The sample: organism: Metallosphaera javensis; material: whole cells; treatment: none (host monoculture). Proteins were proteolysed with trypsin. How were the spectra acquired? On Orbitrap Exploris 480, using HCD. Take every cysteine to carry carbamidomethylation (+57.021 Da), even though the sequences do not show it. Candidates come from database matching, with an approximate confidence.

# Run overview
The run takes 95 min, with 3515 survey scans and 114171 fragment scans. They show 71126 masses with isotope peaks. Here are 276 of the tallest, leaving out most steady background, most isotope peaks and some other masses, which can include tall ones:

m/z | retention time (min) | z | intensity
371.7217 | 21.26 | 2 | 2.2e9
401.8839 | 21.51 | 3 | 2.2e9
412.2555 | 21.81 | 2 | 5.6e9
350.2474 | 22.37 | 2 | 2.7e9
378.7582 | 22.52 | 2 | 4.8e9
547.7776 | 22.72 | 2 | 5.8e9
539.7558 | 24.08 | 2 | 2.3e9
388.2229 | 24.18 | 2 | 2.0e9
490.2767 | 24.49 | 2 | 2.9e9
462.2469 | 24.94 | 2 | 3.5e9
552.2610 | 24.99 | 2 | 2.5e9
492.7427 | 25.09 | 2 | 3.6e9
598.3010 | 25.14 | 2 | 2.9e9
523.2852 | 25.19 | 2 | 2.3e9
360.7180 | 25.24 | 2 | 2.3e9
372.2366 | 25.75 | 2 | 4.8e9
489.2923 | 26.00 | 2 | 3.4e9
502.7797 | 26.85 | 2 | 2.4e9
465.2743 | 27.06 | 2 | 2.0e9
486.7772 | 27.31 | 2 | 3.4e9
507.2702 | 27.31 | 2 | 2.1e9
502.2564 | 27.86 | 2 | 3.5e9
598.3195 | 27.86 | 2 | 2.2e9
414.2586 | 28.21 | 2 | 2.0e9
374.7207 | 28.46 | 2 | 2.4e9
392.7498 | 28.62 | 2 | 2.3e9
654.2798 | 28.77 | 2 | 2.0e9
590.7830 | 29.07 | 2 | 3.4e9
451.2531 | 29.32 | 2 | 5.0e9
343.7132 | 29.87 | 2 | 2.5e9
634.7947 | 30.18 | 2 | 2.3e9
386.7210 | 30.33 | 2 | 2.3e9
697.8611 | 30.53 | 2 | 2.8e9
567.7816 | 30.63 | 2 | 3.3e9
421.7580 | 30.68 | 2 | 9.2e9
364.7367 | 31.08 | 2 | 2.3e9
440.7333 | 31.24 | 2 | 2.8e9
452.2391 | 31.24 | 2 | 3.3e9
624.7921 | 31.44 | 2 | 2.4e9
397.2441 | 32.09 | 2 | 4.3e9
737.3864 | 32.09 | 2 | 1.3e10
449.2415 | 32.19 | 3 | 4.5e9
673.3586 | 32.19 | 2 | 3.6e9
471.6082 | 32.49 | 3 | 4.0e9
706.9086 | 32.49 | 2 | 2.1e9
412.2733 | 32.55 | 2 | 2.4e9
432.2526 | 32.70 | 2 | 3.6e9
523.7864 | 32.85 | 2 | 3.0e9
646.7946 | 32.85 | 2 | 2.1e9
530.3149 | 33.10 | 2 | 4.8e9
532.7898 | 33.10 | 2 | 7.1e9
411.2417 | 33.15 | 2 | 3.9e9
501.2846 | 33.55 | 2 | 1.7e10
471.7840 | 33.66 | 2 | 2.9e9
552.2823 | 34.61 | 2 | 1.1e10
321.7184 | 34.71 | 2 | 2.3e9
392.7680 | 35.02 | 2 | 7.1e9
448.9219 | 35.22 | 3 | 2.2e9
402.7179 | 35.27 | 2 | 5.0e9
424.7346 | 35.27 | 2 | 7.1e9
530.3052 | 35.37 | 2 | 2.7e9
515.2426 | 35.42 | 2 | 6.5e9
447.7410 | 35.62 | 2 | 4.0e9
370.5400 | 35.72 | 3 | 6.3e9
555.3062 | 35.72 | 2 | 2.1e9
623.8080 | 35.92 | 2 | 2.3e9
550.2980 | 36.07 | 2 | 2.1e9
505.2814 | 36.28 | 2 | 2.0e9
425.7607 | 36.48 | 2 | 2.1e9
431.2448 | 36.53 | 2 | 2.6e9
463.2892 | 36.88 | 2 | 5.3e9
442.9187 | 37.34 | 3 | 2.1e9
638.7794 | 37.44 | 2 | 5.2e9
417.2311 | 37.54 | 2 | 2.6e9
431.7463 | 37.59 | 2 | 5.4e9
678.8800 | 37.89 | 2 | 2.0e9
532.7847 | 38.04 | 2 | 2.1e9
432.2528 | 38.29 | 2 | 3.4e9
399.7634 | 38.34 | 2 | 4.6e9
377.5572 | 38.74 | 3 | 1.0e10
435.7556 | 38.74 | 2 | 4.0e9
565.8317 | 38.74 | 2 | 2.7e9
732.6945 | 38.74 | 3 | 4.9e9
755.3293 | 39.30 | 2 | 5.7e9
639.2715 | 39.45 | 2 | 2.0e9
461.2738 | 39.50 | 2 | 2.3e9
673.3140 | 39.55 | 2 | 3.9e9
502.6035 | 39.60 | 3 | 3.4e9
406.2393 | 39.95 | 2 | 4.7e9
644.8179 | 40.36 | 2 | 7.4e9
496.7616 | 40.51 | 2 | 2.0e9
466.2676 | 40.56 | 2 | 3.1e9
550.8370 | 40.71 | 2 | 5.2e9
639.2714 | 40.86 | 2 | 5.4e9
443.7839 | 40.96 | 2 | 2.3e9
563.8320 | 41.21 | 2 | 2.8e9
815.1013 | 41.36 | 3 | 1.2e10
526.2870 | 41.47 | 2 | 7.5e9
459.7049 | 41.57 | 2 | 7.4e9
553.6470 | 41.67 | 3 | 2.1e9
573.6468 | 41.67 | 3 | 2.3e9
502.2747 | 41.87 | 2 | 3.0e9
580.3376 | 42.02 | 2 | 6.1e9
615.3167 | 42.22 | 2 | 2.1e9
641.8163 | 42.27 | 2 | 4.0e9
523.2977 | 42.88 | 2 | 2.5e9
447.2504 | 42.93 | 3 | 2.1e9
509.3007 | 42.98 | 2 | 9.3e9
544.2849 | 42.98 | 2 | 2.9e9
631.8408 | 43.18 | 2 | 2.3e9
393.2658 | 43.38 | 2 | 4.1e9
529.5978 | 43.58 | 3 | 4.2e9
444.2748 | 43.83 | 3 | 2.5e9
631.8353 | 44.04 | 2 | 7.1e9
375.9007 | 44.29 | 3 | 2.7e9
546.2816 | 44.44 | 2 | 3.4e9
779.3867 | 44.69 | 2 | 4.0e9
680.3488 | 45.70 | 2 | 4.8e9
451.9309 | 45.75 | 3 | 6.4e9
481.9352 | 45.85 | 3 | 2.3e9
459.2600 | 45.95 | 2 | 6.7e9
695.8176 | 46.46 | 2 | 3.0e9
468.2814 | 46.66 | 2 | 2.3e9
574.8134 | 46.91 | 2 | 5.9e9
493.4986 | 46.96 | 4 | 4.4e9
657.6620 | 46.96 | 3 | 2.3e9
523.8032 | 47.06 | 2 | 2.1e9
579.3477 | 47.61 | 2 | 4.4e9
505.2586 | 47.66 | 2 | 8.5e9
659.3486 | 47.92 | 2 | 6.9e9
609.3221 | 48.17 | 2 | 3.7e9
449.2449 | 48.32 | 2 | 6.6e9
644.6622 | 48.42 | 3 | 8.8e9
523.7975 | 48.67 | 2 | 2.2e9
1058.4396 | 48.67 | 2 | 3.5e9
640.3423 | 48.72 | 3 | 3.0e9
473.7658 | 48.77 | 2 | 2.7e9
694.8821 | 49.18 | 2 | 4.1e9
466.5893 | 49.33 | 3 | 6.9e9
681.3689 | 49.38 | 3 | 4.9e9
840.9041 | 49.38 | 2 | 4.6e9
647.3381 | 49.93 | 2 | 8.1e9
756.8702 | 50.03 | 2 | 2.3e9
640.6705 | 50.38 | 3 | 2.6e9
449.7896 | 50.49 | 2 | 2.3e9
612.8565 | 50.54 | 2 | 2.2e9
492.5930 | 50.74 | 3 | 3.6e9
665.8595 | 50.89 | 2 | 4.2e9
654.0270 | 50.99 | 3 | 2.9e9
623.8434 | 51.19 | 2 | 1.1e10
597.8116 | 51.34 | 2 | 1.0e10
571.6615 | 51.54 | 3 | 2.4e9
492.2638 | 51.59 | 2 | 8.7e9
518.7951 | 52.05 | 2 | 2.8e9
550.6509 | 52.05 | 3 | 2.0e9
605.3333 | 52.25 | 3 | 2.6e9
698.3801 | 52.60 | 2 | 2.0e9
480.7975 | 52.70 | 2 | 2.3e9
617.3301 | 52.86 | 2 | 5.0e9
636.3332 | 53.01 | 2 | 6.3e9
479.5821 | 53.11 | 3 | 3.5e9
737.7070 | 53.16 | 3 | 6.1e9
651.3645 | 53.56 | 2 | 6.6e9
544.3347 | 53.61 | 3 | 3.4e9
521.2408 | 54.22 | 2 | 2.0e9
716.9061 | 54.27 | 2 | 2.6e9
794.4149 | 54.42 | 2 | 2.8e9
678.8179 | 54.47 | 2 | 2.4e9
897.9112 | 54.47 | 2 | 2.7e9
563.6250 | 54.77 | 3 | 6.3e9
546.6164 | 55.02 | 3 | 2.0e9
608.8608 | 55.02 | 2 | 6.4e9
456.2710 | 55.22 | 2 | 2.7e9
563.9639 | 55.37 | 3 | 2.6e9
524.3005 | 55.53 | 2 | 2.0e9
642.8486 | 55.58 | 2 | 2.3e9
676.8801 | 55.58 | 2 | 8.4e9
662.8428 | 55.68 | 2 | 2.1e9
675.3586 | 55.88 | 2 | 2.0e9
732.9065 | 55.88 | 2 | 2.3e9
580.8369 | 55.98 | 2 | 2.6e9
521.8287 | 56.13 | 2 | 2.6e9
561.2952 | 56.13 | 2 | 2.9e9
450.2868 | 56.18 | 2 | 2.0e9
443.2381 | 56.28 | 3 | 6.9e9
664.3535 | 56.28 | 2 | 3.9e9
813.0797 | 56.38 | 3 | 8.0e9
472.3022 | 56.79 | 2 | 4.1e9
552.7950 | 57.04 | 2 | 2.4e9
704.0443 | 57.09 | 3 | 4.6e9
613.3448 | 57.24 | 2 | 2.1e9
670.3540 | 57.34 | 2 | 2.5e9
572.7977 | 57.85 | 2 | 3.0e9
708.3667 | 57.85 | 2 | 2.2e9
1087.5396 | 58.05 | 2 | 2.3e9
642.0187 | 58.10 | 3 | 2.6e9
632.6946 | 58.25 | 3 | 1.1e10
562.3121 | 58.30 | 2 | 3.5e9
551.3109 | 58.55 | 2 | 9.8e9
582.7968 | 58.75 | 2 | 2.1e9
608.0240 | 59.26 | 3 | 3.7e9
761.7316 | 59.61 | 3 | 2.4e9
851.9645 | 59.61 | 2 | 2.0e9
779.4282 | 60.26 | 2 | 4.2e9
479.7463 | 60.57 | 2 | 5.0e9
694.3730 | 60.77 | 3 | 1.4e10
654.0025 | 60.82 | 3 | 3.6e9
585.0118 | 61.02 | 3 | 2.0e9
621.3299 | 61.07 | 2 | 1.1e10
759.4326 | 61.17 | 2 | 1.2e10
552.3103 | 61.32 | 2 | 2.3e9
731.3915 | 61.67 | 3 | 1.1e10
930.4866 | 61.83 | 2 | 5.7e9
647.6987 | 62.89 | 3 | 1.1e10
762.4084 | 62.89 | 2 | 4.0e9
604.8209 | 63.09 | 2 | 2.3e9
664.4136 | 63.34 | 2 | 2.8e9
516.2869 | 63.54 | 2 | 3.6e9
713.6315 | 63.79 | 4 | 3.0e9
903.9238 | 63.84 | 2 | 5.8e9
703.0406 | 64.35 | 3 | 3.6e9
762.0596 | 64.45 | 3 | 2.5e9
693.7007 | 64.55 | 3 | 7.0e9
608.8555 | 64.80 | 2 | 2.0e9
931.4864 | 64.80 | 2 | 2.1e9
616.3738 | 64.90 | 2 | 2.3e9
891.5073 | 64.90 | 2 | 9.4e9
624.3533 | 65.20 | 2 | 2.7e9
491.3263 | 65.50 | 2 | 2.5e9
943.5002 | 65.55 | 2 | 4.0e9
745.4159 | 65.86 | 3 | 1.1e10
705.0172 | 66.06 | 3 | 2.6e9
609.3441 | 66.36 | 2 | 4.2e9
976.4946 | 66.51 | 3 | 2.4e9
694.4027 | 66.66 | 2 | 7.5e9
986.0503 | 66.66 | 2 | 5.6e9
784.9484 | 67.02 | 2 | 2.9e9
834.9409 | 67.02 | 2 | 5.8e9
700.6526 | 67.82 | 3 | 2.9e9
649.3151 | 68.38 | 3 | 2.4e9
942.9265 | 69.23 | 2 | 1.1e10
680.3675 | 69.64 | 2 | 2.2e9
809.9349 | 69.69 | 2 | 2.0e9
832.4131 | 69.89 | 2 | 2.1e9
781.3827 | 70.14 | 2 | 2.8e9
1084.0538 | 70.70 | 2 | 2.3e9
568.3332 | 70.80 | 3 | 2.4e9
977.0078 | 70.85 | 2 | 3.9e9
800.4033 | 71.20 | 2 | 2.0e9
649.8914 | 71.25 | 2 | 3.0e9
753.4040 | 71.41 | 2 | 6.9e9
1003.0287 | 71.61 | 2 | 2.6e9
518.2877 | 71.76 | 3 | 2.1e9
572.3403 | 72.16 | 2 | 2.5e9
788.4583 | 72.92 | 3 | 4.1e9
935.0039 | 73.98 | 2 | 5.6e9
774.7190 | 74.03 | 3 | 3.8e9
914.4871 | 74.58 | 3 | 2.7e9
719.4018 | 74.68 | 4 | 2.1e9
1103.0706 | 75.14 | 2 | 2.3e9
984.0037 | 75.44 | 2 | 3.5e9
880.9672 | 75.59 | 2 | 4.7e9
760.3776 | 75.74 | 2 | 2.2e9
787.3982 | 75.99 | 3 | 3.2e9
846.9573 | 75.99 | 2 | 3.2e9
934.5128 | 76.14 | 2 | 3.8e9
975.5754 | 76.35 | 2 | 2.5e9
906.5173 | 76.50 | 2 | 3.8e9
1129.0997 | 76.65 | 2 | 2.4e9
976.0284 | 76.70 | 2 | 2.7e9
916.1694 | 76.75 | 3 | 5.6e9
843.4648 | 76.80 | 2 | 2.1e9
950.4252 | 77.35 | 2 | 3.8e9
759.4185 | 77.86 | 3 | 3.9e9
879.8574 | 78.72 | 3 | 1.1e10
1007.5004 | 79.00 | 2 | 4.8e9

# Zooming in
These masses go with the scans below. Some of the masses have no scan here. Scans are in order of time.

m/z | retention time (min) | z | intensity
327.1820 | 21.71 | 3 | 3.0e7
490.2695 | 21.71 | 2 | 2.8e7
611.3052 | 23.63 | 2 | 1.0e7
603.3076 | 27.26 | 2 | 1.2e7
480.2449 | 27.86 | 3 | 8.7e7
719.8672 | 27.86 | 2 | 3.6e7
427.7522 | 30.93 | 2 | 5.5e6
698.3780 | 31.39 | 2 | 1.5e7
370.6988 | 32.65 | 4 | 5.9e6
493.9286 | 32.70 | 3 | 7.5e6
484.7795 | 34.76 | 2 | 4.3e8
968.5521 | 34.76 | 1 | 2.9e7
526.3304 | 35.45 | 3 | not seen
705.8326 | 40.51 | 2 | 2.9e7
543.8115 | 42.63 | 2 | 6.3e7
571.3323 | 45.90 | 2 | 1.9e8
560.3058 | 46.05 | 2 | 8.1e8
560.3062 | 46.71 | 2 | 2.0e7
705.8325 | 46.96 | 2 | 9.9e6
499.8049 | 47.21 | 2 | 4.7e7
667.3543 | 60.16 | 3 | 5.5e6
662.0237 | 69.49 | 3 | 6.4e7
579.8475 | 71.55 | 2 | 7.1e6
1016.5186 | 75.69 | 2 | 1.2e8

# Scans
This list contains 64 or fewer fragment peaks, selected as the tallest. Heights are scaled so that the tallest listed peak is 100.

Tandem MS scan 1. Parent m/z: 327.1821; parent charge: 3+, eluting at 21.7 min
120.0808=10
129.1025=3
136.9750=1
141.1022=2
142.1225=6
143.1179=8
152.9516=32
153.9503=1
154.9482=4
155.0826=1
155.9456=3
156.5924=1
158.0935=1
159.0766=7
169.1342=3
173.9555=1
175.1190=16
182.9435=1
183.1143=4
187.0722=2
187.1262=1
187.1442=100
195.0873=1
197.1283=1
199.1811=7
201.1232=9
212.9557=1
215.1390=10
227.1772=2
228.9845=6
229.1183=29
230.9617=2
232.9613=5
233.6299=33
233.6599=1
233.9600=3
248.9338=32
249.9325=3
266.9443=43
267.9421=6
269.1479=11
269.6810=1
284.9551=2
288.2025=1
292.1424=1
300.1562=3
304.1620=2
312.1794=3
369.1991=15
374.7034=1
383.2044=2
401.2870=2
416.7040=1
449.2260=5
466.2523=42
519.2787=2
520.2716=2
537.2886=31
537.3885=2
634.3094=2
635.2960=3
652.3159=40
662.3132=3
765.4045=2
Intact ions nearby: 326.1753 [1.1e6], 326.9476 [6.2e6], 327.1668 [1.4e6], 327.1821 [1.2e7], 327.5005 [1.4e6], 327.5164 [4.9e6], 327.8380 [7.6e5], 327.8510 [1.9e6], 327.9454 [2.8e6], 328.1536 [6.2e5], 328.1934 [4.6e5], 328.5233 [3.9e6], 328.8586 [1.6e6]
Ion assignments: 155.0826 internal-PG | 156.5924 y(2)++ | 158.0935 y(1)-NH3 | 159.0766 internal-DA-CO | 175.1190 y(1) | 187.0722 internal-DA | 187.1442 a(2) | 195.0873 internal-GH | 197.1283 b(2)-H2O | 199.1811 internal-II-CO | 201.1232 internal-ID-CO | 215.1390 b(2) | 227.1772 internal-II | 229.1183 internal-ID | 233.6299 y(4)++ | 269.1479 y(5)++ | 292.1424 internal-PGH | 300.1562 internal-IDA | 312.1794 y(2) | 369.1991 y(3) | 383.2044 y(7)++ | 449.2260 y(4)-NH3 | 466.2523 y(4) | 537.2886 y(5) | 634.3094 y(6)-H2O | 635.2960 y(6)-NH3 | 652.3159 y(6) | 765.4045 y(7)
Proposed peptides: {"TIIDAPGHR": "99%"}

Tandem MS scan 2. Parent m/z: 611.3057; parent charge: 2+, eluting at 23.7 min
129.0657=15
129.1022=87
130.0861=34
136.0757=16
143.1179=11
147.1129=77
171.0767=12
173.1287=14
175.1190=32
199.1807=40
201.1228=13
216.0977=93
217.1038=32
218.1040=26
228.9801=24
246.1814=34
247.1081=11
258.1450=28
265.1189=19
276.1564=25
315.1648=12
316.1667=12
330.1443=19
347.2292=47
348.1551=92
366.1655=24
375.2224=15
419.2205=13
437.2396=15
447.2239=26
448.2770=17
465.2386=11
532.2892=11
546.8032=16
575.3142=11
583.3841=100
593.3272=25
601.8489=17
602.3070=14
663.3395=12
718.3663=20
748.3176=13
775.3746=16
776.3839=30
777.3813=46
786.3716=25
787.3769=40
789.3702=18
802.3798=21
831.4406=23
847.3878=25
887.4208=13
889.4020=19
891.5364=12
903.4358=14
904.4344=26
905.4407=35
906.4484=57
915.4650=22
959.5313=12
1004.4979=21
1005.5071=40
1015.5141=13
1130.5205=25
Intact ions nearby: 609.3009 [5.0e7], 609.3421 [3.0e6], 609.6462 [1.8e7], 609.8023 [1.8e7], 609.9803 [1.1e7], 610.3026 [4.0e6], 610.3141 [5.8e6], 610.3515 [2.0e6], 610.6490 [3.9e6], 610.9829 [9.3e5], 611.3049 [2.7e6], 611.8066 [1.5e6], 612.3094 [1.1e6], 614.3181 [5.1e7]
Ion assignments: 129.1022 y(1)-H2O | 130.0861 y(1)-NH3 | 147.1129 y(1) | 258.1450 y(2)-H2O | 276.1564 y(2) | 375.2224 y(3) | 602.3070 precursor-H2O++ | 718.3663 y(6) | 748.3176 b(6) | 831.4406 y(7) | 847.3878 b(7) | 959.5313 y(8)
Proposed peptides: {"M[Oxidation]DKIDEVVEK": "99%"}

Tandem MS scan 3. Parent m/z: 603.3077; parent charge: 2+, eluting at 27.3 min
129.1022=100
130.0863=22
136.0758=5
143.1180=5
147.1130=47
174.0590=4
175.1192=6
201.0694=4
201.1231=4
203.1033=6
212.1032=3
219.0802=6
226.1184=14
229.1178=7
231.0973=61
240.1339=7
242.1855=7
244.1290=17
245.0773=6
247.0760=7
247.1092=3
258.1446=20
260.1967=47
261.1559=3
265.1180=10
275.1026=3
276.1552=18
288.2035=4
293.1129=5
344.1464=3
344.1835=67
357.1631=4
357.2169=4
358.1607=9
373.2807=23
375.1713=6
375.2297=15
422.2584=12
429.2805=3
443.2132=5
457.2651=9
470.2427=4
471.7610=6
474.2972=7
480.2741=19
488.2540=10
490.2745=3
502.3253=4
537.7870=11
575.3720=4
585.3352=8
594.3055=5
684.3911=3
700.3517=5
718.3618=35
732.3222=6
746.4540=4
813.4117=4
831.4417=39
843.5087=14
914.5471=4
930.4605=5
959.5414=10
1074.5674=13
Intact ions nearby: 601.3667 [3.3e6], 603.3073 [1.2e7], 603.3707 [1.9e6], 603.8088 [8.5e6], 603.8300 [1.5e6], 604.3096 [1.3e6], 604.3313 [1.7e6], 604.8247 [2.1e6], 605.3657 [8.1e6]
Against scan 2, this peptide measures about 16.00 Da lighter. The peaks in common include that scan's y(1), y(2), y(6), y(7) and y(8). Moved by the same mass: that scan's b(6) to 732.3222.
Ion assignments: 129.1022 y(1)-H2O | 130.0863 y(1)-NH3 | 147.1130 y(1) | 201.1231 internal-ID-CO | 219.0802 a(2) | 229.1178 internal-ID | 242.1855 internal-KI | 244.1290 internal-DK | 245.0773 internal-DE | 247.0760 b(2) | 258.1446 y(2)-H2O | 276.1552 y(2) | 344.1464 internal-DEV | 357.1631 b(3)-H2O | 357.2169 y(3)-H2O | 358.1607 internal-IDE | 375.1713 b(3) | 443.2132 internal-DEVV | 457.2651 y(4)-NH3 | 470.2427 b(4)-H2O | 471.7610 y(8)-NH3++ | 474.2972 y(4) | 480.2741 y(8)++ | 488.2540 b(4) | 537.7870 y(9)++ | 594.3055 precursor-H2O++ | 700.3517 y(6)-H2O | 718.3618 y(6) | 732.3222 b(6) | 831.4417 y(7) | 930.4605 b(8) | 959.5414 y(8) | 1074.5674 y(9)
Proposed peptides: {"MDKIDEVVEK": "99%"}

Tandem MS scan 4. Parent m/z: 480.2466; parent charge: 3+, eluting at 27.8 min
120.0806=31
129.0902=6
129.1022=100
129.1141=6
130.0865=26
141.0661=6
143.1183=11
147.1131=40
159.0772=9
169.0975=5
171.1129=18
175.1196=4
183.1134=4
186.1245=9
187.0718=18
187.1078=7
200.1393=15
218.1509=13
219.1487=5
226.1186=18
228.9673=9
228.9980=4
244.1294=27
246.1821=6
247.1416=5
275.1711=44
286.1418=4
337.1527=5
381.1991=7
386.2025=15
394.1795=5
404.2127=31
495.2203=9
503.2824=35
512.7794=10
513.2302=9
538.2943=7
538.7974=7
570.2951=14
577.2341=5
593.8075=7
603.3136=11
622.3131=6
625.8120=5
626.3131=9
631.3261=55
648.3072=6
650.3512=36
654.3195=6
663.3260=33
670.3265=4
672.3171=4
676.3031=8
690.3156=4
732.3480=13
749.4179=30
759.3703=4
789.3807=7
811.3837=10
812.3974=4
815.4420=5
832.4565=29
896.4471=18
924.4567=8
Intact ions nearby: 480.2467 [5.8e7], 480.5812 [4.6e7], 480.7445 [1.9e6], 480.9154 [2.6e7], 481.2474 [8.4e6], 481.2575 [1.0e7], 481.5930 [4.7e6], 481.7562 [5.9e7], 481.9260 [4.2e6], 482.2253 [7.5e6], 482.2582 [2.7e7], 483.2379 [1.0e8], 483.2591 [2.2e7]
Ion assignments: 120.0806 immonium F | 129.1022 y(1)-H2O | 130.0865 y(1)-NH3 | 143.1183 a(2) | 147.1131 y(1) | 159.0772 internal-GE-CO | 171.1129 b(2) | 187.0718 internal-GE | 200.1393 y(2)-H2O | 218.1509 y(2) | 244.1294 internal-DK | 275.1711 y(3) | 286.1418 internal-VEG | 386.2025 y(4)-H2O | 394.1795 internal-M[Oxidation]VF | 404.2127 y(4) | 503.2824 y(5) | 512.7794 y(9)++ | 538.2943 y(10)-CH4SO++ | 538.7974 y(10)-CH4SO++ 13C | 570.2951 y(10)++ | 625.8120 y(11)-H2O++ | 626.3131 b(6)-CH4SO | 631.3261 y(12)-CH4SO++ | 650.3512 y(6) | 654.3195 y(12)-H2O++ | 663.3260 y(12)++ | 690.3156 b(6) | 749.4179 y(7) | 789.3807 b(7) | 832.4565 y(8)-CH4SO | 896.4471 y(8)
Proposed peptides: {"IGEDKM[Oxidation]VFVEGAK": "99%"}

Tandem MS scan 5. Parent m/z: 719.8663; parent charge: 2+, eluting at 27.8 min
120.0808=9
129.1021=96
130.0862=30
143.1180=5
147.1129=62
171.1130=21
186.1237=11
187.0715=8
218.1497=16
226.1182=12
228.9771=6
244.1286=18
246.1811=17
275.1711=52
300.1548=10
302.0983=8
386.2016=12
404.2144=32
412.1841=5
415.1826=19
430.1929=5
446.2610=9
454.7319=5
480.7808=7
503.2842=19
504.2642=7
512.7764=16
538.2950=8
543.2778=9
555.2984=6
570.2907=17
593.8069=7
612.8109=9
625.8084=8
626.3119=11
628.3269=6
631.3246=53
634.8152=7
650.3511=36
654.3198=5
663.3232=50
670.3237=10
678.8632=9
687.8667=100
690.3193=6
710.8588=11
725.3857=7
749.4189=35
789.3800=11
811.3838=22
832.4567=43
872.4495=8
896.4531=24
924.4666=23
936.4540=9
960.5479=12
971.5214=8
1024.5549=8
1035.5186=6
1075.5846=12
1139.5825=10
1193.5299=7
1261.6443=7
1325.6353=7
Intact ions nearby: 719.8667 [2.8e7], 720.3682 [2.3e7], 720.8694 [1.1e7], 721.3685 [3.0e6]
Same neutral mass as scan 4, at another charge and at about the same time. Shared peaks include scan 4's y(4), y(5), y(6), y(7), y(8), y(9)++, y(10)++ and y(12)++.
Ion assignments: 120.0808 immonium F | 129.1021 y(1)-H2O | 130.0862 y(1)-NH3 | 143.1180 a(2) | 147.1129 y(1) | 171.1130 b(2) | 187.0715 internal-GE | 218.1497 y(2) | 244.1286 internal-DK | 275.1711 y(3) | 300.1548 b(3) | 302.0983 internal-GED | 386.2016 y(4)-H2O | 404.2144 y(4) | 415.1826 b(4) | 430.1929 internal-GEDK | 480.7808 y(9)-CH4SO++ | 503.2842 y(5) | 504.2642 y(9)-NH3++ | 512.7764 y(9)++ | 538.2950 y(10)-CH4SO++ | 543.2778 b(5) | 570.2907 y(10)++ | 625.8084 y(11)-H2O++ | 626.3119 b(6)-CH4SO | 631.3246 y(12)-CH4SO++ | 634.8152 y(11)++ | 650.3511 y(6) | 654.3198 y(12)-H2O++ | 663.3232 y(12)++ | 687.8667 precursor-CH4SO++ | 690.3193 b(6) | 710.8588 precursor-H2O++ | 725.3857 b(7)-CH4SO | 749.4189 y(7) | 789.3800 b(7) | 832.4567 y(8)-CH4SO | 872.4495 b(8)-CH4SO | 896.4531 y(8) | 936.4540 b(8) | 960.5479 y(9)-CH4SO | 971.5214 b(9)-CH4SO | 1024.5549 y(9) | 1035.5186 b(9) | 1075.5846 y(10)-CH4SO | 1139.5825 y(10) | 1261.6443 y(12)-CH4SO | 1325.6353 y(12)
Proposed peptides: {"IGEDKM[Oxidation]VFVEGAK": "99%"}

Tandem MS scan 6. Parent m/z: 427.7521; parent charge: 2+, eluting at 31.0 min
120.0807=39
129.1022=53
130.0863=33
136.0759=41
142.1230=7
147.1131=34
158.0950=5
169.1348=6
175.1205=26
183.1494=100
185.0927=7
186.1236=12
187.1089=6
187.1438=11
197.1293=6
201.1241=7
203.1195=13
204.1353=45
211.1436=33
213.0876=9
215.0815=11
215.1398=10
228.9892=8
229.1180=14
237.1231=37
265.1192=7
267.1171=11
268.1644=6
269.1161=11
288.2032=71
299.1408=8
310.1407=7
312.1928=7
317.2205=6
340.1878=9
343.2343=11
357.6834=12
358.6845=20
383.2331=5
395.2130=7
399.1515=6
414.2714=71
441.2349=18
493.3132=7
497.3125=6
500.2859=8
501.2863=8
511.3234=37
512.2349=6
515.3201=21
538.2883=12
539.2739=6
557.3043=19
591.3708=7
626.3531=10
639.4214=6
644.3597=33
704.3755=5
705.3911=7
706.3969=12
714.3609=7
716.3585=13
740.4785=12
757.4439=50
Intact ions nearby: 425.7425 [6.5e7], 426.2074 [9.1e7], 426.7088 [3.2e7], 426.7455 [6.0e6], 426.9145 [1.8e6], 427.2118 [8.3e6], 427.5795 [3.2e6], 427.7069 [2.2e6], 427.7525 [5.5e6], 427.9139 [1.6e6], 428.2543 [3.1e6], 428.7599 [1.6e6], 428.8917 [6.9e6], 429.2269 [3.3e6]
Ion assignments: 129.1022 y(1)-H2O | 130.0863 y(1)-NH3 | 147.1131 y(1) | 183.1494 a(2) | 186.1236 y(2)-H2O | 187.1089 y(2)-NH3 | 204.1353 y(2) | 211.1436 b(2) | 268.1644 internal-PIG | 312.1928 a(3) | 317.2205 y(3) | 340.1878 b(3) | 414.2714 y(4) | 441.2349 b(4) | 497.3125 y(5)-H2O | 515.3201 y(5) | 538.2883 b(5) | 626.3531 y(6)-H2O | 644.3597 y(6) | 757.4439 y(7)
Proposed peptides: {"PLETPIGK": "99%"}

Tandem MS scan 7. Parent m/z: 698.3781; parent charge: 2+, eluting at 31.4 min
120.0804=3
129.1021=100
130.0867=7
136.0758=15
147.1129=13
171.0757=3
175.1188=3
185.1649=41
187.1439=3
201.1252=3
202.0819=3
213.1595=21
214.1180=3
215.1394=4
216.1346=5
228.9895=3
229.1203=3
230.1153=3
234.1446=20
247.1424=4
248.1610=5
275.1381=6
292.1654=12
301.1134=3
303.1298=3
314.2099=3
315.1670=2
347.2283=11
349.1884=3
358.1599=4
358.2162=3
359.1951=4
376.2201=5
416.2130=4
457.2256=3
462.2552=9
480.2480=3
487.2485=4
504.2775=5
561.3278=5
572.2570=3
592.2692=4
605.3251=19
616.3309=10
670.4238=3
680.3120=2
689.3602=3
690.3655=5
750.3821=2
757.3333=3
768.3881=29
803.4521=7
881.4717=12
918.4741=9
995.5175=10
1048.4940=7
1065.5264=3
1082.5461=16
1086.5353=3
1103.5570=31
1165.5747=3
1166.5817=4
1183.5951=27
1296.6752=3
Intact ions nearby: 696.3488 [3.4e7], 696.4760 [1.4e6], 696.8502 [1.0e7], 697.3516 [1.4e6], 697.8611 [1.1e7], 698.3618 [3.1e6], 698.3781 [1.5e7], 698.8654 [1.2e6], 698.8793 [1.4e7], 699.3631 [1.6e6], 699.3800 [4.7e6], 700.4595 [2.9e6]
Ion assignments: 129.1021 y(1)-H2O | 130.0867 y(1)-NH3 | 136.0758 immonium Y | 147.1129 y(1) | 185.1649 a(2) | 187.1439 internal-LT-CO | 202.0819 internal-SN | 213.1595 b(2) | 215.1394 internal-LT | 230.1153 internal-TQ | 248.1610 y(2) | 303.1298 internal-TSN | 314.2099 b(3) | 315.1670 internal-SNL | 359.1951 y(3)-NH3 | 376.2201 y(3) | 416.2130 internal-LTSN | 487.2485 y(4)-NH3 | 504.2775 y(4) | 605.3251 y(5) | 750.3821 y(6)-H2O | 768.3881 y(6) | 881.4717 y(7) | 995.5175 y(8) | 1065.5264 y(9)-NH3 | 1082.5461 y(9) | 1165.5747 y(10)-H2O | 1166.5817 y(10)-H2O 13C | 1183.5951 y(10) | 1296.6752 y(11)
Proposed peptides: {"VLTSNLYTQQTK": "99%"}

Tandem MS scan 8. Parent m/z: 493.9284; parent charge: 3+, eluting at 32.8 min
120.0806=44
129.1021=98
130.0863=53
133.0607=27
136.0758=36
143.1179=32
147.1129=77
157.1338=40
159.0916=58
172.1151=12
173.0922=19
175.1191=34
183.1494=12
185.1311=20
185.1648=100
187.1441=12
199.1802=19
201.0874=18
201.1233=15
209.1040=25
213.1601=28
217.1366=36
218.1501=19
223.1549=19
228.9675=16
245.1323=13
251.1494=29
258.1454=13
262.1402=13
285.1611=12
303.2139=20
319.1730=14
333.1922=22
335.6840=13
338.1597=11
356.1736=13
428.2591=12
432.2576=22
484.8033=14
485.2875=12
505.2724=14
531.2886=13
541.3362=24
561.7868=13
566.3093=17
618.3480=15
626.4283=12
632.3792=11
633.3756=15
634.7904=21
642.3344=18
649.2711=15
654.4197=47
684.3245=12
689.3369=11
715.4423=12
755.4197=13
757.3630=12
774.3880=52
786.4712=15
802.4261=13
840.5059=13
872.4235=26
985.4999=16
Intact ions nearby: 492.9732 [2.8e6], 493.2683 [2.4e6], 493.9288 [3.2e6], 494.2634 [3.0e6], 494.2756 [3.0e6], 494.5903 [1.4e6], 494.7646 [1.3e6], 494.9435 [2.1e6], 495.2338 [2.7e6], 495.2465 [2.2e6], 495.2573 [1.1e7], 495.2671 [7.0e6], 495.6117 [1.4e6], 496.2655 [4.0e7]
Ion assignments: 175.1191 y(1) | 217.1366 a(2) | 245.1323 b(2) | 285.1611 y(5)++ | 319.1730 y(3) | 335.6840 y(6)++ | 432.2576 y(4) | 561.7868 y(10)++ | 872.4235 y(8) | 985.4999 y(9)
Proposed peptides: {"MILHISDTHLGSR": "90%"}

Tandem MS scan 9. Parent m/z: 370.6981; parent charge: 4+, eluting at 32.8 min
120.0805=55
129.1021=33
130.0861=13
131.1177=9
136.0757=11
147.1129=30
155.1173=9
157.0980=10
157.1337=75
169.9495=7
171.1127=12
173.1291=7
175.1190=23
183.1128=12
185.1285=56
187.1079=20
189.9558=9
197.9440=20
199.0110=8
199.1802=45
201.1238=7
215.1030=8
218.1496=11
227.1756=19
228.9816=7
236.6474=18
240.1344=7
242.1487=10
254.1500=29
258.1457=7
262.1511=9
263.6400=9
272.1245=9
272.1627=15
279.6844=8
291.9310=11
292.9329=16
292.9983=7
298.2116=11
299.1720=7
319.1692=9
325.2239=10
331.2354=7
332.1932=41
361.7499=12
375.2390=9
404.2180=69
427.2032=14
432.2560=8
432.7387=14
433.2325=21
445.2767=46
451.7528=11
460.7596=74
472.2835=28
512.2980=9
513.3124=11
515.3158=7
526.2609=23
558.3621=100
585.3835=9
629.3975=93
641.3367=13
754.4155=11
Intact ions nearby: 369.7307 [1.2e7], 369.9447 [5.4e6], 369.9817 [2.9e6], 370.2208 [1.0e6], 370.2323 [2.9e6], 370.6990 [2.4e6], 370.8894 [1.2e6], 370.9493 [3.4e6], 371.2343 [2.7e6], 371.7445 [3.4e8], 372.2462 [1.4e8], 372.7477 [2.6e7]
The same neutral mass as scan 8, in a different charge state and at about the same time. Shared peaks include scan 8's y(1), y(3) and y(4).
Ion assignments: 175.1190 y(1) | 262.1511 y(2) | 319.1692 y(3) | 432.2560 y(4)
Proposed peptides: {"MILHISDTHLGSR": "90%"}

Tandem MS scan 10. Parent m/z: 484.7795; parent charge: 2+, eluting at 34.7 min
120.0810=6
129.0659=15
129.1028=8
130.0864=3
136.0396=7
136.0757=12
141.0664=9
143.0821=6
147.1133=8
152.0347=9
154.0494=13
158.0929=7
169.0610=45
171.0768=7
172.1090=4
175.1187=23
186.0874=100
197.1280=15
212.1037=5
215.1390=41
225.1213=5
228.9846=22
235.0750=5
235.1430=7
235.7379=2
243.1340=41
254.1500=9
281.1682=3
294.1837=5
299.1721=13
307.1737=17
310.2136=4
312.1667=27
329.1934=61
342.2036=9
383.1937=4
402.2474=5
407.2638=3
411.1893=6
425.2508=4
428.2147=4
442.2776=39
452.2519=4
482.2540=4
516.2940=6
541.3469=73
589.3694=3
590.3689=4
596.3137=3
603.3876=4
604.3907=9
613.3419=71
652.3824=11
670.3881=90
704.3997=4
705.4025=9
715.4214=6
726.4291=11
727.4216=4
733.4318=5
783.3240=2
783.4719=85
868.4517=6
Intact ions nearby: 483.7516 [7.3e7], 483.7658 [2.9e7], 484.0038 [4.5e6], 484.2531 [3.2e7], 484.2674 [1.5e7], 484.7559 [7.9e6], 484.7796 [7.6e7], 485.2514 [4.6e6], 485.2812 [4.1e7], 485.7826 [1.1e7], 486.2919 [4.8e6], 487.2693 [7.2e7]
Ion assignments: 158.0929 a(2) | 169.0610 b(2)-NH3 | 175.1187 y(1) | 186.0874 b(2) | 215.1390 internal-LE-CO | 225.1213 internal-LE-H2O | 243.1340 internal-LE | 299.1721 b(3) | 310.2136 internal-VIP | 312.1667 y(3)-NH3 | 329.1934 y(3) | 342.2036 internal-LEV | 411.1893 b(4)-NH3 | 425.2508 y(4)-NH3 | 428.2147 b(4) | 442.2776 y(4) | 541.3469 y(5) | 652.3824 y(6)-H2O | 670.3881 y(6) | 783.4719 y(7)
Proposed peptides: {"GQLEVIPGR": "95%"}

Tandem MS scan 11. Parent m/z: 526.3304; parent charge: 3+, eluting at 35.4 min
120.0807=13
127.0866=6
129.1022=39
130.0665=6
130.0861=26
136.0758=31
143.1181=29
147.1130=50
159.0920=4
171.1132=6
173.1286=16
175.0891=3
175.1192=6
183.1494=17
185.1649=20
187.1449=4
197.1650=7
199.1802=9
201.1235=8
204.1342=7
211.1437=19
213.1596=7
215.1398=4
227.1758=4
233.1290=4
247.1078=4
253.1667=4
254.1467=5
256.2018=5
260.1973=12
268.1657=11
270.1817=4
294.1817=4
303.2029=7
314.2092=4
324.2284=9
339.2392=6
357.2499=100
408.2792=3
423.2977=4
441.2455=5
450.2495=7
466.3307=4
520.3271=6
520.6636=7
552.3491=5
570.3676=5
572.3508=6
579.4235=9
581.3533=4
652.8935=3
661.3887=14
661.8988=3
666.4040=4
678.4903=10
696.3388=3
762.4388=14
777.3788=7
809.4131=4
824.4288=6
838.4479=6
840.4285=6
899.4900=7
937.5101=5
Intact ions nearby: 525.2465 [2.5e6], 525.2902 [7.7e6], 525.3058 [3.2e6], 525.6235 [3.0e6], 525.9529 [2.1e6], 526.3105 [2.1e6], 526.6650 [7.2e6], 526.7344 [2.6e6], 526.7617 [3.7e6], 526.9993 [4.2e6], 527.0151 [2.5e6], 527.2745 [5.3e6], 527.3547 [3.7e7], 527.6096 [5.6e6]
Ion assignments: 129.1022 y(1)-H2O | 130.0861 y(1)-NH3 | 147.1130 y(1) | 270.1817 internal-IGV | 303.2029 y(3) | 324.2284 internal-LPI | 339.2392 b(3) | 408.2792 b(7)++ | 441.2455 y(9)-H2O++ | 450.2495 y(9)++ | 520.3271 precursor-H2O+++ | 520.6636 precursor-H2O+++ 13C | 572.3508 b(11)-H2O++ | 581.3533 b(11)++ | 661.3887 y(7) | 666.4040 b(13)++ | 678.4903 b(6) | 762.4388 y(8) | 899.4900 y(9)
Proposed peptides: {"KLPILIHTGTSIGVK": "99%"}

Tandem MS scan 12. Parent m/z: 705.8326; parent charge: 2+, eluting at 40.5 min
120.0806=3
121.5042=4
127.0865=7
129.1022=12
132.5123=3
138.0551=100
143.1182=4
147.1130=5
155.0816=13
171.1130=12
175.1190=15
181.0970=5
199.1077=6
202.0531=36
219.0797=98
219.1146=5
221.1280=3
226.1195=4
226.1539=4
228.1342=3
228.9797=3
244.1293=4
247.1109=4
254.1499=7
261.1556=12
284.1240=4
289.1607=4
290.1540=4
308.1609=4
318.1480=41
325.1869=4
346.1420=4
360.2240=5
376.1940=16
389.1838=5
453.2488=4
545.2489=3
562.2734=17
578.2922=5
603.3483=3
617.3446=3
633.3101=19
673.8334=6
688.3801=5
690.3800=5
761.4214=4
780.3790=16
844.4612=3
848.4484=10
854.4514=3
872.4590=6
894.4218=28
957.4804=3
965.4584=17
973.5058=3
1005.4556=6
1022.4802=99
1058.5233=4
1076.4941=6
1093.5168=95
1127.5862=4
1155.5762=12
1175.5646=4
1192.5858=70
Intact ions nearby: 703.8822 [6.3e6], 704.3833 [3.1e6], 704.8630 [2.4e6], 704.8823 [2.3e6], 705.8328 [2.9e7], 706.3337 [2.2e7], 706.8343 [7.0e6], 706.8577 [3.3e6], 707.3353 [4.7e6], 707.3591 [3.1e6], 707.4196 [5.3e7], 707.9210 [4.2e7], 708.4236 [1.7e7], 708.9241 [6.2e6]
Ion assignments: 120.0806 immonium F | 175.1190 y(1) | 226.1195 internal-VSG-H2O | 244.1293 internal-VSG | 289.1607 y(2) | 318.1480 internal-MVS | 376.1940 y(3) | 389.1838 b(4) | 545.2489 y(4)-NH3 | 562.2734 y(4) | 633.3101 y(5) | 780.3790 y(6) | 894.4218 y(7) | 965.4584 y(8) | 1005.4556 y(9)-NH3 | 1022.4802 y(9)
Proposed peptides: {"AMVSGANFAWSNR": "95%"}

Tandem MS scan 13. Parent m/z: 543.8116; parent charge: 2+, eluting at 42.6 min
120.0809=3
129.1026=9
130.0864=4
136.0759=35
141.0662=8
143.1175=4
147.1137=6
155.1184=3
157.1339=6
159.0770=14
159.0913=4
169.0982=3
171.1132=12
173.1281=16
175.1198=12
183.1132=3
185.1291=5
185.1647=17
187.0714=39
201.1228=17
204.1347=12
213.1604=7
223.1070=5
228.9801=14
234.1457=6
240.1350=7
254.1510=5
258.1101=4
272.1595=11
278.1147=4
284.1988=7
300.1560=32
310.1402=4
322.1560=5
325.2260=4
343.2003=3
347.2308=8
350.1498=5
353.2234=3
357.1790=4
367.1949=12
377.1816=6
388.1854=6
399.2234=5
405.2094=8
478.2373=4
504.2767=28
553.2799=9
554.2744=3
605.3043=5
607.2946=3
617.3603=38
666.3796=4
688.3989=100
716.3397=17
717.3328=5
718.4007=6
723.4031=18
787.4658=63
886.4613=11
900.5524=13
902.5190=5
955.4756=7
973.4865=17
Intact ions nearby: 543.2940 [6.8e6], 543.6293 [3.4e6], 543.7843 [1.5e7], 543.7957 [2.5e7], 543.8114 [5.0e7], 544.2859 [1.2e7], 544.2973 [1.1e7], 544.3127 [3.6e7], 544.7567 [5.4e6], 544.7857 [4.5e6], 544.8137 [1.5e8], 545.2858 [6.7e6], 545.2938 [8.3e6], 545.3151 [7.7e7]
Ion assignments: 143.1175 internal-VA-CO | 157.1339 internal-AI-CO | 159.0770 a(2) | 171.1132 internal-VA | 175.1198 y(1) | 185.1291 internal-AI | 185.1647 internal-IV-CO | 187.0714 b(2) | 213.1604 internal-IV | 272.1595 a(3) | 284.1988 internal-IVA | 300.1560 b(3) | 388.1854 y(3)-NH3 | 399.2234 b(4) | 405.2094 y(3) | 504.2767 y(4) | 617.3603 y(5) | 688.3989 y(6) | 787.4658 y(7) | 900.5524 y(8)
Proposed peptides: {"GEIVAIVTER": "99%"}
Apparently also in the isolation window: LSYGGYVLSK, 2+, precursor 543.79. Ions: 147.1137 y(1) | 201.1228 b(2) | 234.1457 y(2) | 347.2308 y(3) | 666.3796 y(6) | 723.4031 y(7) | 886.4613 y(8)

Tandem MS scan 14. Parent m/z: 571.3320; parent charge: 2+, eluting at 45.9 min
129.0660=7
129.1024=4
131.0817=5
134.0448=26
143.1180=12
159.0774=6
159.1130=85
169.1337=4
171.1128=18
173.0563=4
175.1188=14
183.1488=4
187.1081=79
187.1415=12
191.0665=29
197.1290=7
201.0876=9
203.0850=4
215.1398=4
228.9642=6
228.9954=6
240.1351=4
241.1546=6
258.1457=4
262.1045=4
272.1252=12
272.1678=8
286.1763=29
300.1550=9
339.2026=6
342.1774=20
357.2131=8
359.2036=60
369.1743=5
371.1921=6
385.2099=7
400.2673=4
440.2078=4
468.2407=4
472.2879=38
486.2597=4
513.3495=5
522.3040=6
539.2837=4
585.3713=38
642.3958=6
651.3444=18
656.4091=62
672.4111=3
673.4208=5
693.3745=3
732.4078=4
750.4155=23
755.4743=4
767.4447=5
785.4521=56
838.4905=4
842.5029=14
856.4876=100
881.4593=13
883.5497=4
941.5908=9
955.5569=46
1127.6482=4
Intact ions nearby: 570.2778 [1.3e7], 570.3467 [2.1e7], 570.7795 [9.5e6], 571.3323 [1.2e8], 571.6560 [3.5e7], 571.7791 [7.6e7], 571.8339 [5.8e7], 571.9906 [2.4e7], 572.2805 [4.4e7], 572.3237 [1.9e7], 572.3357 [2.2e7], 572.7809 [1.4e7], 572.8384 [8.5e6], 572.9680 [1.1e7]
Ion assignments: 143.1180 internal-VA-CO | 159.1130 a(2) | 171.1128 internal-VA | 175.1188 y(1) | 187.1081 b(2) | 201.0876 internal-AE | 272.1252 internal-AEA | 286.1763 b(3) | 300.1550 internal-VAE | 339.2026 b(4)-H2O | 342.1774 y(3)-NH3 | 357.2131 b(4) | 359.2036 y(3) | 371.1921 internal-VAEA | 385.2099 internal-AEAL | 468.2407 b(5)-H2O | 472.2879 y(4) | 486.2597 b(5) | 539.2837 b(6)-H2O | 585.3713 y(5) | 656.4091 y(6) | 767.4447 y(7)-H2O | 785.4521 y(7) | 856.4876 y(8) | 955.5569 y(9)
Proposed peptides: {"SVVAEALIPSR": "99%"}

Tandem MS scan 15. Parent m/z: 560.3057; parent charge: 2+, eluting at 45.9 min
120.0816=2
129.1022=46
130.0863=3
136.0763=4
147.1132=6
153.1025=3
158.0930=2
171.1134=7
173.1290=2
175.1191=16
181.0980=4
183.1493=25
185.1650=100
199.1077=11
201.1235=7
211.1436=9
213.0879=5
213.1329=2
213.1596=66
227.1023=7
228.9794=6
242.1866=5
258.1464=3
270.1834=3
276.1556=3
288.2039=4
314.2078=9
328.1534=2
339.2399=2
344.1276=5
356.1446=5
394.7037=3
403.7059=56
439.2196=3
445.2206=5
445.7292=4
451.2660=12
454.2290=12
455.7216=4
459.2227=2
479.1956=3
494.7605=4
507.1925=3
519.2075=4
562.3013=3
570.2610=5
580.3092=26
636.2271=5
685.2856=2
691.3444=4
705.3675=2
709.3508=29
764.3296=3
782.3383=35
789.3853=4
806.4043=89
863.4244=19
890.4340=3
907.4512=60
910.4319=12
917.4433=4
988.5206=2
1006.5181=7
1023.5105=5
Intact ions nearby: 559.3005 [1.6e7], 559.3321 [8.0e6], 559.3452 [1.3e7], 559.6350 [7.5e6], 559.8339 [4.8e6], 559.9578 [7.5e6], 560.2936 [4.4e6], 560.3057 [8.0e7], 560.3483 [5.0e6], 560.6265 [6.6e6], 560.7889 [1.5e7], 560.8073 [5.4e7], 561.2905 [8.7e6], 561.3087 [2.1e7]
Ion assignments: 136.0763 immonium Y | 158.0930 y(1)-NH3 | 171.1134 internal-TP-CO | 173.1290 internal-VT-CO | 175.1191 y(1) | 181.0980 internal-TP-H2O | 185.1650 a(2) | 199.1077 internal-TP | 201.1235 internal-VT | 213.1596 b(2) | 227.1023 internal-PE | 288.2039 y(2) | 314.2078 b(3) | 356.1446 internal-PEE | 394.7037 y(6)-H2O++ | 403.7059 y(6)++ | 445.2206 y(7)-H2O++ | 451.2660 y(3) | 454.2290 y(7)++ | 494.7605 y(8)-H2O++ | 519.2075 internal-PEEY | 562.3013 y(4)-H2O | 580.3092 y(4) | 691.3444 y(5)-H2O | 709.3508 y(5) | 789.3853 y(6)-NH3 | 806.4043 y(6) | 907.4512 y(7) | 1006.5181 y(8)
Proposed peptides: {"LVTPEEYLR": "99%"}

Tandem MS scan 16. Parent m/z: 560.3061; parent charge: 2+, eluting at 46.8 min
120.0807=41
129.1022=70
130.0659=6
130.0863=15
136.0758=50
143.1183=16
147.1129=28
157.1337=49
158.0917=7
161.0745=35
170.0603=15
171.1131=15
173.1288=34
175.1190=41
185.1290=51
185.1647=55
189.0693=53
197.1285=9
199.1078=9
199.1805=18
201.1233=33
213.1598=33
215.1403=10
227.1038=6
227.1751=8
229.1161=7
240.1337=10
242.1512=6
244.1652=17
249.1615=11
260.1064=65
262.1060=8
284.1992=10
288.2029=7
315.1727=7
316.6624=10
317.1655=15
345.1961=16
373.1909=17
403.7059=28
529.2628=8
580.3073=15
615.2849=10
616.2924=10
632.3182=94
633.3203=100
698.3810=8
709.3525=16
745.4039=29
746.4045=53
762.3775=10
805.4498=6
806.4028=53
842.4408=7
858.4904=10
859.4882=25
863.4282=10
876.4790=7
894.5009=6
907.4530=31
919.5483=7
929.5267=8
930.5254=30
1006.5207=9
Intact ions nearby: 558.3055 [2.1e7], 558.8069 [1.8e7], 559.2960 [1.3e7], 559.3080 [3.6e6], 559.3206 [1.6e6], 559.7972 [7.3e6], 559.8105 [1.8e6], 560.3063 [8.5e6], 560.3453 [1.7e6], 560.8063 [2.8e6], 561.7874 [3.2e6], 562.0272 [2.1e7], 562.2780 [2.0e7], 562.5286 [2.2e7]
Same precursor as scan 15. Recurring here: that scan's y(1), y(2), y(4), y(5), y(6), y(6)++, y(7) and y(8).
Ion assignments: 136.0758 immonium Y | 158.0917 y(1)-NH3 | 175.1190 y(1) | 185.1647 a(2) | 213.1598 b(2) | 288.2029 y(2) | 403.7059 y(6)++ | 580.3073 y(4) | 709.3525 y(5) | 806.4028 y(6) | 907.4530 y(7) | 1006.5207 y(8)
Proposed peptides: {"LVTPEEYLR": "99%"}

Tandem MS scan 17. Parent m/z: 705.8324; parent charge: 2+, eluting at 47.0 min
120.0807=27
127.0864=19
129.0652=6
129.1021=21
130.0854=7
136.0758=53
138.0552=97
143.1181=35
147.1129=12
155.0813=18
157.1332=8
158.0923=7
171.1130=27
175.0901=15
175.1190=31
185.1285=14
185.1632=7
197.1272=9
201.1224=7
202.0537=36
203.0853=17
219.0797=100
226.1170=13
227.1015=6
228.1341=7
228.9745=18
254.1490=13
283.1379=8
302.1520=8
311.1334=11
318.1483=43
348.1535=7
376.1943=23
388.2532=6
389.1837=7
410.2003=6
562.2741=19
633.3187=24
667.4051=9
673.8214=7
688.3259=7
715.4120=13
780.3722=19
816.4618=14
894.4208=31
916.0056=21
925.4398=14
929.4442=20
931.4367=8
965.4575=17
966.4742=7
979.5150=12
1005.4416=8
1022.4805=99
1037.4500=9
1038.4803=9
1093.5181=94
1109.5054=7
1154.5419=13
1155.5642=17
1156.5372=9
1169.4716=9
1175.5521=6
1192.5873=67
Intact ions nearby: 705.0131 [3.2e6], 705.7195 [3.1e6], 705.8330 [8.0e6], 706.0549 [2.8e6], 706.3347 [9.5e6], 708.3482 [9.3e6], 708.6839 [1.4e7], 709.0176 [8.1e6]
Same precursor as scan 12, but 7 min later. Recurring here: that scan's y(1), y(3), y(4), y(5), y(6), y(7), y(8) and y(9).
Ion assignments: 120.0807 immonium F | 158.0923 y(1)-NH3 | 175.0901 a(2) | 175.1190 y(1) | 203.0853 b(2) | 302.1520 b(3) | 318.1483 internal-MVS | 376.1943 y(3) | 389.1837 b(4) | 562.2741 y(4) | 633.3187 y(5) | 780.3722 y(6) | 894.4208 y(7) | 965.4575 y(8) | 1005.4416 y(9)-NH3 | 1022.4805 y(9) | 1109.5054 y(10)
Proposed peptides: {"AMVSGANFAWSNR": "99%"}

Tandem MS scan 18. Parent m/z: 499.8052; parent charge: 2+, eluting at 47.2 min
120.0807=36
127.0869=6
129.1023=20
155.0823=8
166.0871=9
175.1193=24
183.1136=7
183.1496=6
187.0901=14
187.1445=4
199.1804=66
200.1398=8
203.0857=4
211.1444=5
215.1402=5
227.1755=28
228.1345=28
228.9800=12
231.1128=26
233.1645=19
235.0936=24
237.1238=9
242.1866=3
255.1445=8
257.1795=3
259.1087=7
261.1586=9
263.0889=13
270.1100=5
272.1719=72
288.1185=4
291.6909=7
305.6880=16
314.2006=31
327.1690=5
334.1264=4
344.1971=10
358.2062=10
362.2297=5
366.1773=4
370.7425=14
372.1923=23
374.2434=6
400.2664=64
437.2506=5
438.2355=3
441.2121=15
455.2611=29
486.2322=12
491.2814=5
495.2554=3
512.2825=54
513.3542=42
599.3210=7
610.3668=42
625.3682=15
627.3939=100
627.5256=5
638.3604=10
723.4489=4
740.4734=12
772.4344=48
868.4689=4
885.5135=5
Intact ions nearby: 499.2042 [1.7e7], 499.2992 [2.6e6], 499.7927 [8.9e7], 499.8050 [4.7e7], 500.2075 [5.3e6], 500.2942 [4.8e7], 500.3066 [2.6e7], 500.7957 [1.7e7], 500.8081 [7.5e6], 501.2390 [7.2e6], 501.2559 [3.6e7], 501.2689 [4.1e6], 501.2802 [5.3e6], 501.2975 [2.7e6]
Ion assignments: 120.0807 immonium F | 129.1023 y(1)-H2O | 199.1804 a(2) | 227.1755 b(2) | 228.1345 y(4)++ | 261.1586 y(2) | 358.2062 y(3) | 366.1773 internal-GPPN | 374.2434 b(3) | 437.2506 y(4)-H2O | 438.2355 y(4)-NH3 | 455.2611 y(4) | 495.2554 y(5)-NH3 | 512.2825 y(5) | 625.3682 y(6) | 772.4344 y(7) | 885.5135 y(8)
Proposed peptides: {"LIFIGPPNK": "99%"}

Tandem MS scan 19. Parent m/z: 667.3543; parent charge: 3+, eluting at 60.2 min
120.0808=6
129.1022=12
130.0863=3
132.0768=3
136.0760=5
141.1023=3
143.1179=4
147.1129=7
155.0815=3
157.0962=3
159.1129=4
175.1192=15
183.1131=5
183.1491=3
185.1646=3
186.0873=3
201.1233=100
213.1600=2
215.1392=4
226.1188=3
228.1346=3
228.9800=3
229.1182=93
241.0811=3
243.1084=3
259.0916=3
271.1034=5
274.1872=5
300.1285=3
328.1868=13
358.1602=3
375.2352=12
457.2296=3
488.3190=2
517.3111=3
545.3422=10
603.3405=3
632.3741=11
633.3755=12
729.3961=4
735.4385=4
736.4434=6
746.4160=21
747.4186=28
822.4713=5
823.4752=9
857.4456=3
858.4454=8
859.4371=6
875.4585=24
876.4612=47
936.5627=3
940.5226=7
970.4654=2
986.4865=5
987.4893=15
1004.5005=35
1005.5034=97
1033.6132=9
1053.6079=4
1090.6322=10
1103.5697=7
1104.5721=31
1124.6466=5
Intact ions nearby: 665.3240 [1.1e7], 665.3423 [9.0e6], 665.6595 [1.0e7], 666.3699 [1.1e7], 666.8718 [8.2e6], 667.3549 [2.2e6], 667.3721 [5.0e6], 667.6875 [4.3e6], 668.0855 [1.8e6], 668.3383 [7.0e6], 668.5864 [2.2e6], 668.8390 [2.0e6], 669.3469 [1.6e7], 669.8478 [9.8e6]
Ion assignments: 129.1022 a(2) | 157.0962 b(2) | 175.1192 y(1) | 226.1188 b(3)-H2O | 375.2352 y(3) | 729.3961 y(13)++ | 940.5226 y(8) | 1053.6079 y(9) | 1124.6466 y(10)
Proposed peptides: {"GVSVAESM[Oxidation]VALTLVDHSLR": "90%"}

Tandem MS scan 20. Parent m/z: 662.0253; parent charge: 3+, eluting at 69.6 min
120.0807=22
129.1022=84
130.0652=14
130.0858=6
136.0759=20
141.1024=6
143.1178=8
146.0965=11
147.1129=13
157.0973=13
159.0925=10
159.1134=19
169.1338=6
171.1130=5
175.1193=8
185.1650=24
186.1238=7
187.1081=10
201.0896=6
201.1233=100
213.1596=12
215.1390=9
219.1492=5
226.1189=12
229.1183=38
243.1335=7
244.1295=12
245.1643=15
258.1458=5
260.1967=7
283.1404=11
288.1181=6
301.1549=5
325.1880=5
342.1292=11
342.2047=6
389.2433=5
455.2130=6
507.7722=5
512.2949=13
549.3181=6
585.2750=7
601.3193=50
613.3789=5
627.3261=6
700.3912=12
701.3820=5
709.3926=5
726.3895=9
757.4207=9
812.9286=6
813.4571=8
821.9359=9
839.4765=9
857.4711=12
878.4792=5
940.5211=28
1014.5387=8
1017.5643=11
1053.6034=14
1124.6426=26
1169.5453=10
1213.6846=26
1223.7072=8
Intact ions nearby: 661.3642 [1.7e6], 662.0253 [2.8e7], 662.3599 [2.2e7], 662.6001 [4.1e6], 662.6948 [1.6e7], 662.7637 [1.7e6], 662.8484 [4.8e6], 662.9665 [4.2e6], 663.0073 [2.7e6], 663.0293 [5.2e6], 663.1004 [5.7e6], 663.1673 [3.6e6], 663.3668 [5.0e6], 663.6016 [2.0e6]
Against scan 19, the neutral mass is about 15.99 Da lighter. The peaks in common include that scan's b(2), y(1), y(8), y(9) and y(10).
Ion assignments: 129.1022 a(2) | 157.0973 b(2) | 175.1193 y(1) | 226.1189 b(3)-H2O | 244.1295 b(3) | 258.1458 internal-SVA | 288.1181 internal-AES | 325.1880 b(4)-H2O | 512.2949 y(4) | 627.3261 y(5) | 726.3895 y(6) | 812.9286 y(15)-NH3++ | 839.4765 y(7) | 940.5211 y(8) | 1053.6034 y(9) | 1124.6426 y(10) | 1223.7072 y(11)
Proposed peptides: {"GVSVAESMVALTLVDHSLR": "99%"}

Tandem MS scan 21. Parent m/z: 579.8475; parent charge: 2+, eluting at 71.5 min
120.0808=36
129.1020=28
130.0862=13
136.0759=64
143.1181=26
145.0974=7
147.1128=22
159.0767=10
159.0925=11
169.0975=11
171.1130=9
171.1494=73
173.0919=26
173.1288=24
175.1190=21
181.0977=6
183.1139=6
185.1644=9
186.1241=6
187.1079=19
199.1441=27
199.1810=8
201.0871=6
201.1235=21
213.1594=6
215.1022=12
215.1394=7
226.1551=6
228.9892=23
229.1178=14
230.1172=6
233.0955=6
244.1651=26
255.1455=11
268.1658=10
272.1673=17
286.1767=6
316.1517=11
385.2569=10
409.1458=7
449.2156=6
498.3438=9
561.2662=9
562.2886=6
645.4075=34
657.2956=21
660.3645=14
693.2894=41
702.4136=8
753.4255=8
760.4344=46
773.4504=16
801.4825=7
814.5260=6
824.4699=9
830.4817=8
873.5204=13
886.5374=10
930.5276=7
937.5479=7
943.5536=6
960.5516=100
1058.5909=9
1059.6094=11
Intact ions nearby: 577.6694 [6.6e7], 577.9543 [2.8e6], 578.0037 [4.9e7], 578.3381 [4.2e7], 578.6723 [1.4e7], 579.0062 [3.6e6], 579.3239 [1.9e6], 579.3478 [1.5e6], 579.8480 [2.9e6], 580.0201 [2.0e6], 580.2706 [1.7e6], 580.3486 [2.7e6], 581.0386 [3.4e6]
Ion assignments: 120.0808 immonium F | 171.1494 a(2) | 175.1190 y(1) | 199.1441 b(2) | 255.1455 y(2)-NH3 | 268.1658 b(3)-H2O | 286.1767 b(3) | 316.1517 internal-SID | 385.2569 y(3) | 498.3438 y(4) | 645.4075 y(5) | 760.4344 y(6) | 873.5204 y(7) | 960.5516 y(8)
Proposed peptides: {"VVSIDFLLPR": "99%"}

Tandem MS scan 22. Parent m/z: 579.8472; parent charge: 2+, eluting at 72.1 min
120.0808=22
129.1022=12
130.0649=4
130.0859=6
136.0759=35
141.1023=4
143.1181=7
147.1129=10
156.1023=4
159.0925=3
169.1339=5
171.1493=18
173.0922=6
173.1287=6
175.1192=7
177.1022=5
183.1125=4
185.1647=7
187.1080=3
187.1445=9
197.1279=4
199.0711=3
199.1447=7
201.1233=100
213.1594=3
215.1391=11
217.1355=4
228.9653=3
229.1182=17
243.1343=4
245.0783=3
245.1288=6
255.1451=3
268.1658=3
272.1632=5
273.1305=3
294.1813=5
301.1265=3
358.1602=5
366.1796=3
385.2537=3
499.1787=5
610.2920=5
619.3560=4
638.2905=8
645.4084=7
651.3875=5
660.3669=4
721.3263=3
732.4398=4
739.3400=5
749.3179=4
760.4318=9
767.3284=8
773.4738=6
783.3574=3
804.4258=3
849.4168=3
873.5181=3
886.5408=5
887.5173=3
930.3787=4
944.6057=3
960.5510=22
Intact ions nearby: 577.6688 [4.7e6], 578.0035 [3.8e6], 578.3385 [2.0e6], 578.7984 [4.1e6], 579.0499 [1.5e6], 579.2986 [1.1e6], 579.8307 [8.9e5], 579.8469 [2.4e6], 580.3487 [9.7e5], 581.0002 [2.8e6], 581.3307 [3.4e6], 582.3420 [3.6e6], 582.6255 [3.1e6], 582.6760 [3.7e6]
The same precursor as scan 21. The peaks in common include that scan's b(2), y(1), y(3), y(5), y(6), y(7) and y(8).
Ion assignments: 120.0808 immonium F | 171.1493 a(2) | 175.1192 y(1) | 199.1447 b(2) | 255.1451 y(2)-NH3 | 268.1658 b(3)-H2O | 385.2537 y(3) | 645.4084 y(5) | 760.4318 y(6) | 873.5181 y(7) | 887.5173 b(8) | 960.5510 y(8)
Proposed peptides: {"VVSIDFLLPR": "99%"}

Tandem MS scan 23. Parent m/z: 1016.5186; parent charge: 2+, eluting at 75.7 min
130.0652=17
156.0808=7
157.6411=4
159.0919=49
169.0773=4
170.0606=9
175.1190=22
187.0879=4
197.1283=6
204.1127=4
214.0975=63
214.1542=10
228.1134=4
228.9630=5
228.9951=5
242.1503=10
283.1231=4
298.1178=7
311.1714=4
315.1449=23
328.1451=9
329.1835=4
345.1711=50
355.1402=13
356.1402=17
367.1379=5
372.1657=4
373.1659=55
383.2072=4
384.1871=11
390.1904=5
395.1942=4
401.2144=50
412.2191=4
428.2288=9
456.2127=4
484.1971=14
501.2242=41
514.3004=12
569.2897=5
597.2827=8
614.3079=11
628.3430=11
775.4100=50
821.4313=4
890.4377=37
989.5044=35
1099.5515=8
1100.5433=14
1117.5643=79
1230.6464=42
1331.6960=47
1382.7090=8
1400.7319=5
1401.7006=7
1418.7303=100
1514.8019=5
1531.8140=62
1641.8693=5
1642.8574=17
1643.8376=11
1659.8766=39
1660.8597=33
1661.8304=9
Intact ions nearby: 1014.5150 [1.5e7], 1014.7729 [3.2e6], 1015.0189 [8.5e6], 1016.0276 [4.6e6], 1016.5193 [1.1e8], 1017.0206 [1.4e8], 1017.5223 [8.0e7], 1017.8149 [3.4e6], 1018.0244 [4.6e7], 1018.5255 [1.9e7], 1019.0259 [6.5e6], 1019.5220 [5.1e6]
Ion assignments: 159.0919 immonium W | 175.1190 y(1) | 214.1542 internal-QL-CO | 242.1503 internal-QL | 311.1714 internal-QLS-H2O | 315.1449 internal-WQ | 329.1835 internal-QLS | 345.1711 a(2) | 373.1659 b(2) | 383.2072 y(3)-H2O | 384.1871 y(3)-NH3 | 401.2144 y(3) | 428.2288 internal-WQL | 484.1971 b(3)-NH3 | 501.2242 b(3) | 514.3004 y(4) | 597.2827 b(4)-NH3 | 614.3079 b(4) | 628.3430 y(5) | 775.4100 y(6) | 821.4313 y(14)-H2O++ | 890.4377 y(7) | 989.5044 y(8) | 1099.5515 y(9)-H2O | 1100.5433 y(9)-NH3 | 1117.5643 y(9) | 1230.6464 y(10) | 1331.6960 y(11) | 1401.7006 y(12)-NH3 | 1418.7303 y(12) | 1531.8140 y(13) | 1641.8693 y(14)-H2O | 1642.8574 y(14)-NH3 | 1659.8766 y(14)
Proposed peptides: {"WWQLSTIQVDFNLPER": "99%"}

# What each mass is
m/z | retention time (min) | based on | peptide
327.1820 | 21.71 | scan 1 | TIIDAPGHR
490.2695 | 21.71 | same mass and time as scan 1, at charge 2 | TIIDAPGHR
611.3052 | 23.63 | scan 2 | M[Oxidation]DKIDEVVEK
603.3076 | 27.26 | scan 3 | MDKIDEVVEK
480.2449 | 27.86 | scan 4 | IGEDKM[Oxidation]VFVEGAK
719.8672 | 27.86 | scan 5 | IGEDKM[Oxidation]VFVEGAK
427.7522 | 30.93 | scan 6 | PLETPIGK
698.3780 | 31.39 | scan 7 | VLTSNLYTQQTK
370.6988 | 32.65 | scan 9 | MILHISDTHLGSR
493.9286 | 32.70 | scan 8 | MILHISDTHLGSR
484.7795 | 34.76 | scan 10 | GQLEVIPGR
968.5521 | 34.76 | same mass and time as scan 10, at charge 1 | GQLEVIPGR
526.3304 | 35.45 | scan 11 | KLPILIHTGTSIGVK
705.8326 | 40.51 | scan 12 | AMVSGANFAWSNR
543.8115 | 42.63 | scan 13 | GEIVAIVTER
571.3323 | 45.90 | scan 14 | SVVAEALIPSR
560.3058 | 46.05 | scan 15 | LVTPEEYLR
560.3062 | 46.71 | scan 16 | LVTPEEYLR
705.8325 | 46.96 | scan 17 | AMVSGANFAWSNR
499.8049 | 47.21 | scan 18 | LIFIGPPNK
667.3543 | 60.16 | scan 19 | GVSVAESM[Oxidation]VALTLVDHSLR
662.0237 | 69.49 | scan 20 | GVSVAESMVALTLVDHSLR
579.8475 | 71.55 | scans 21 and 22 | VVSIDFLLPR
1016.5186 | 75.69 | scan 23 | WWQLSTIQVDFNLPER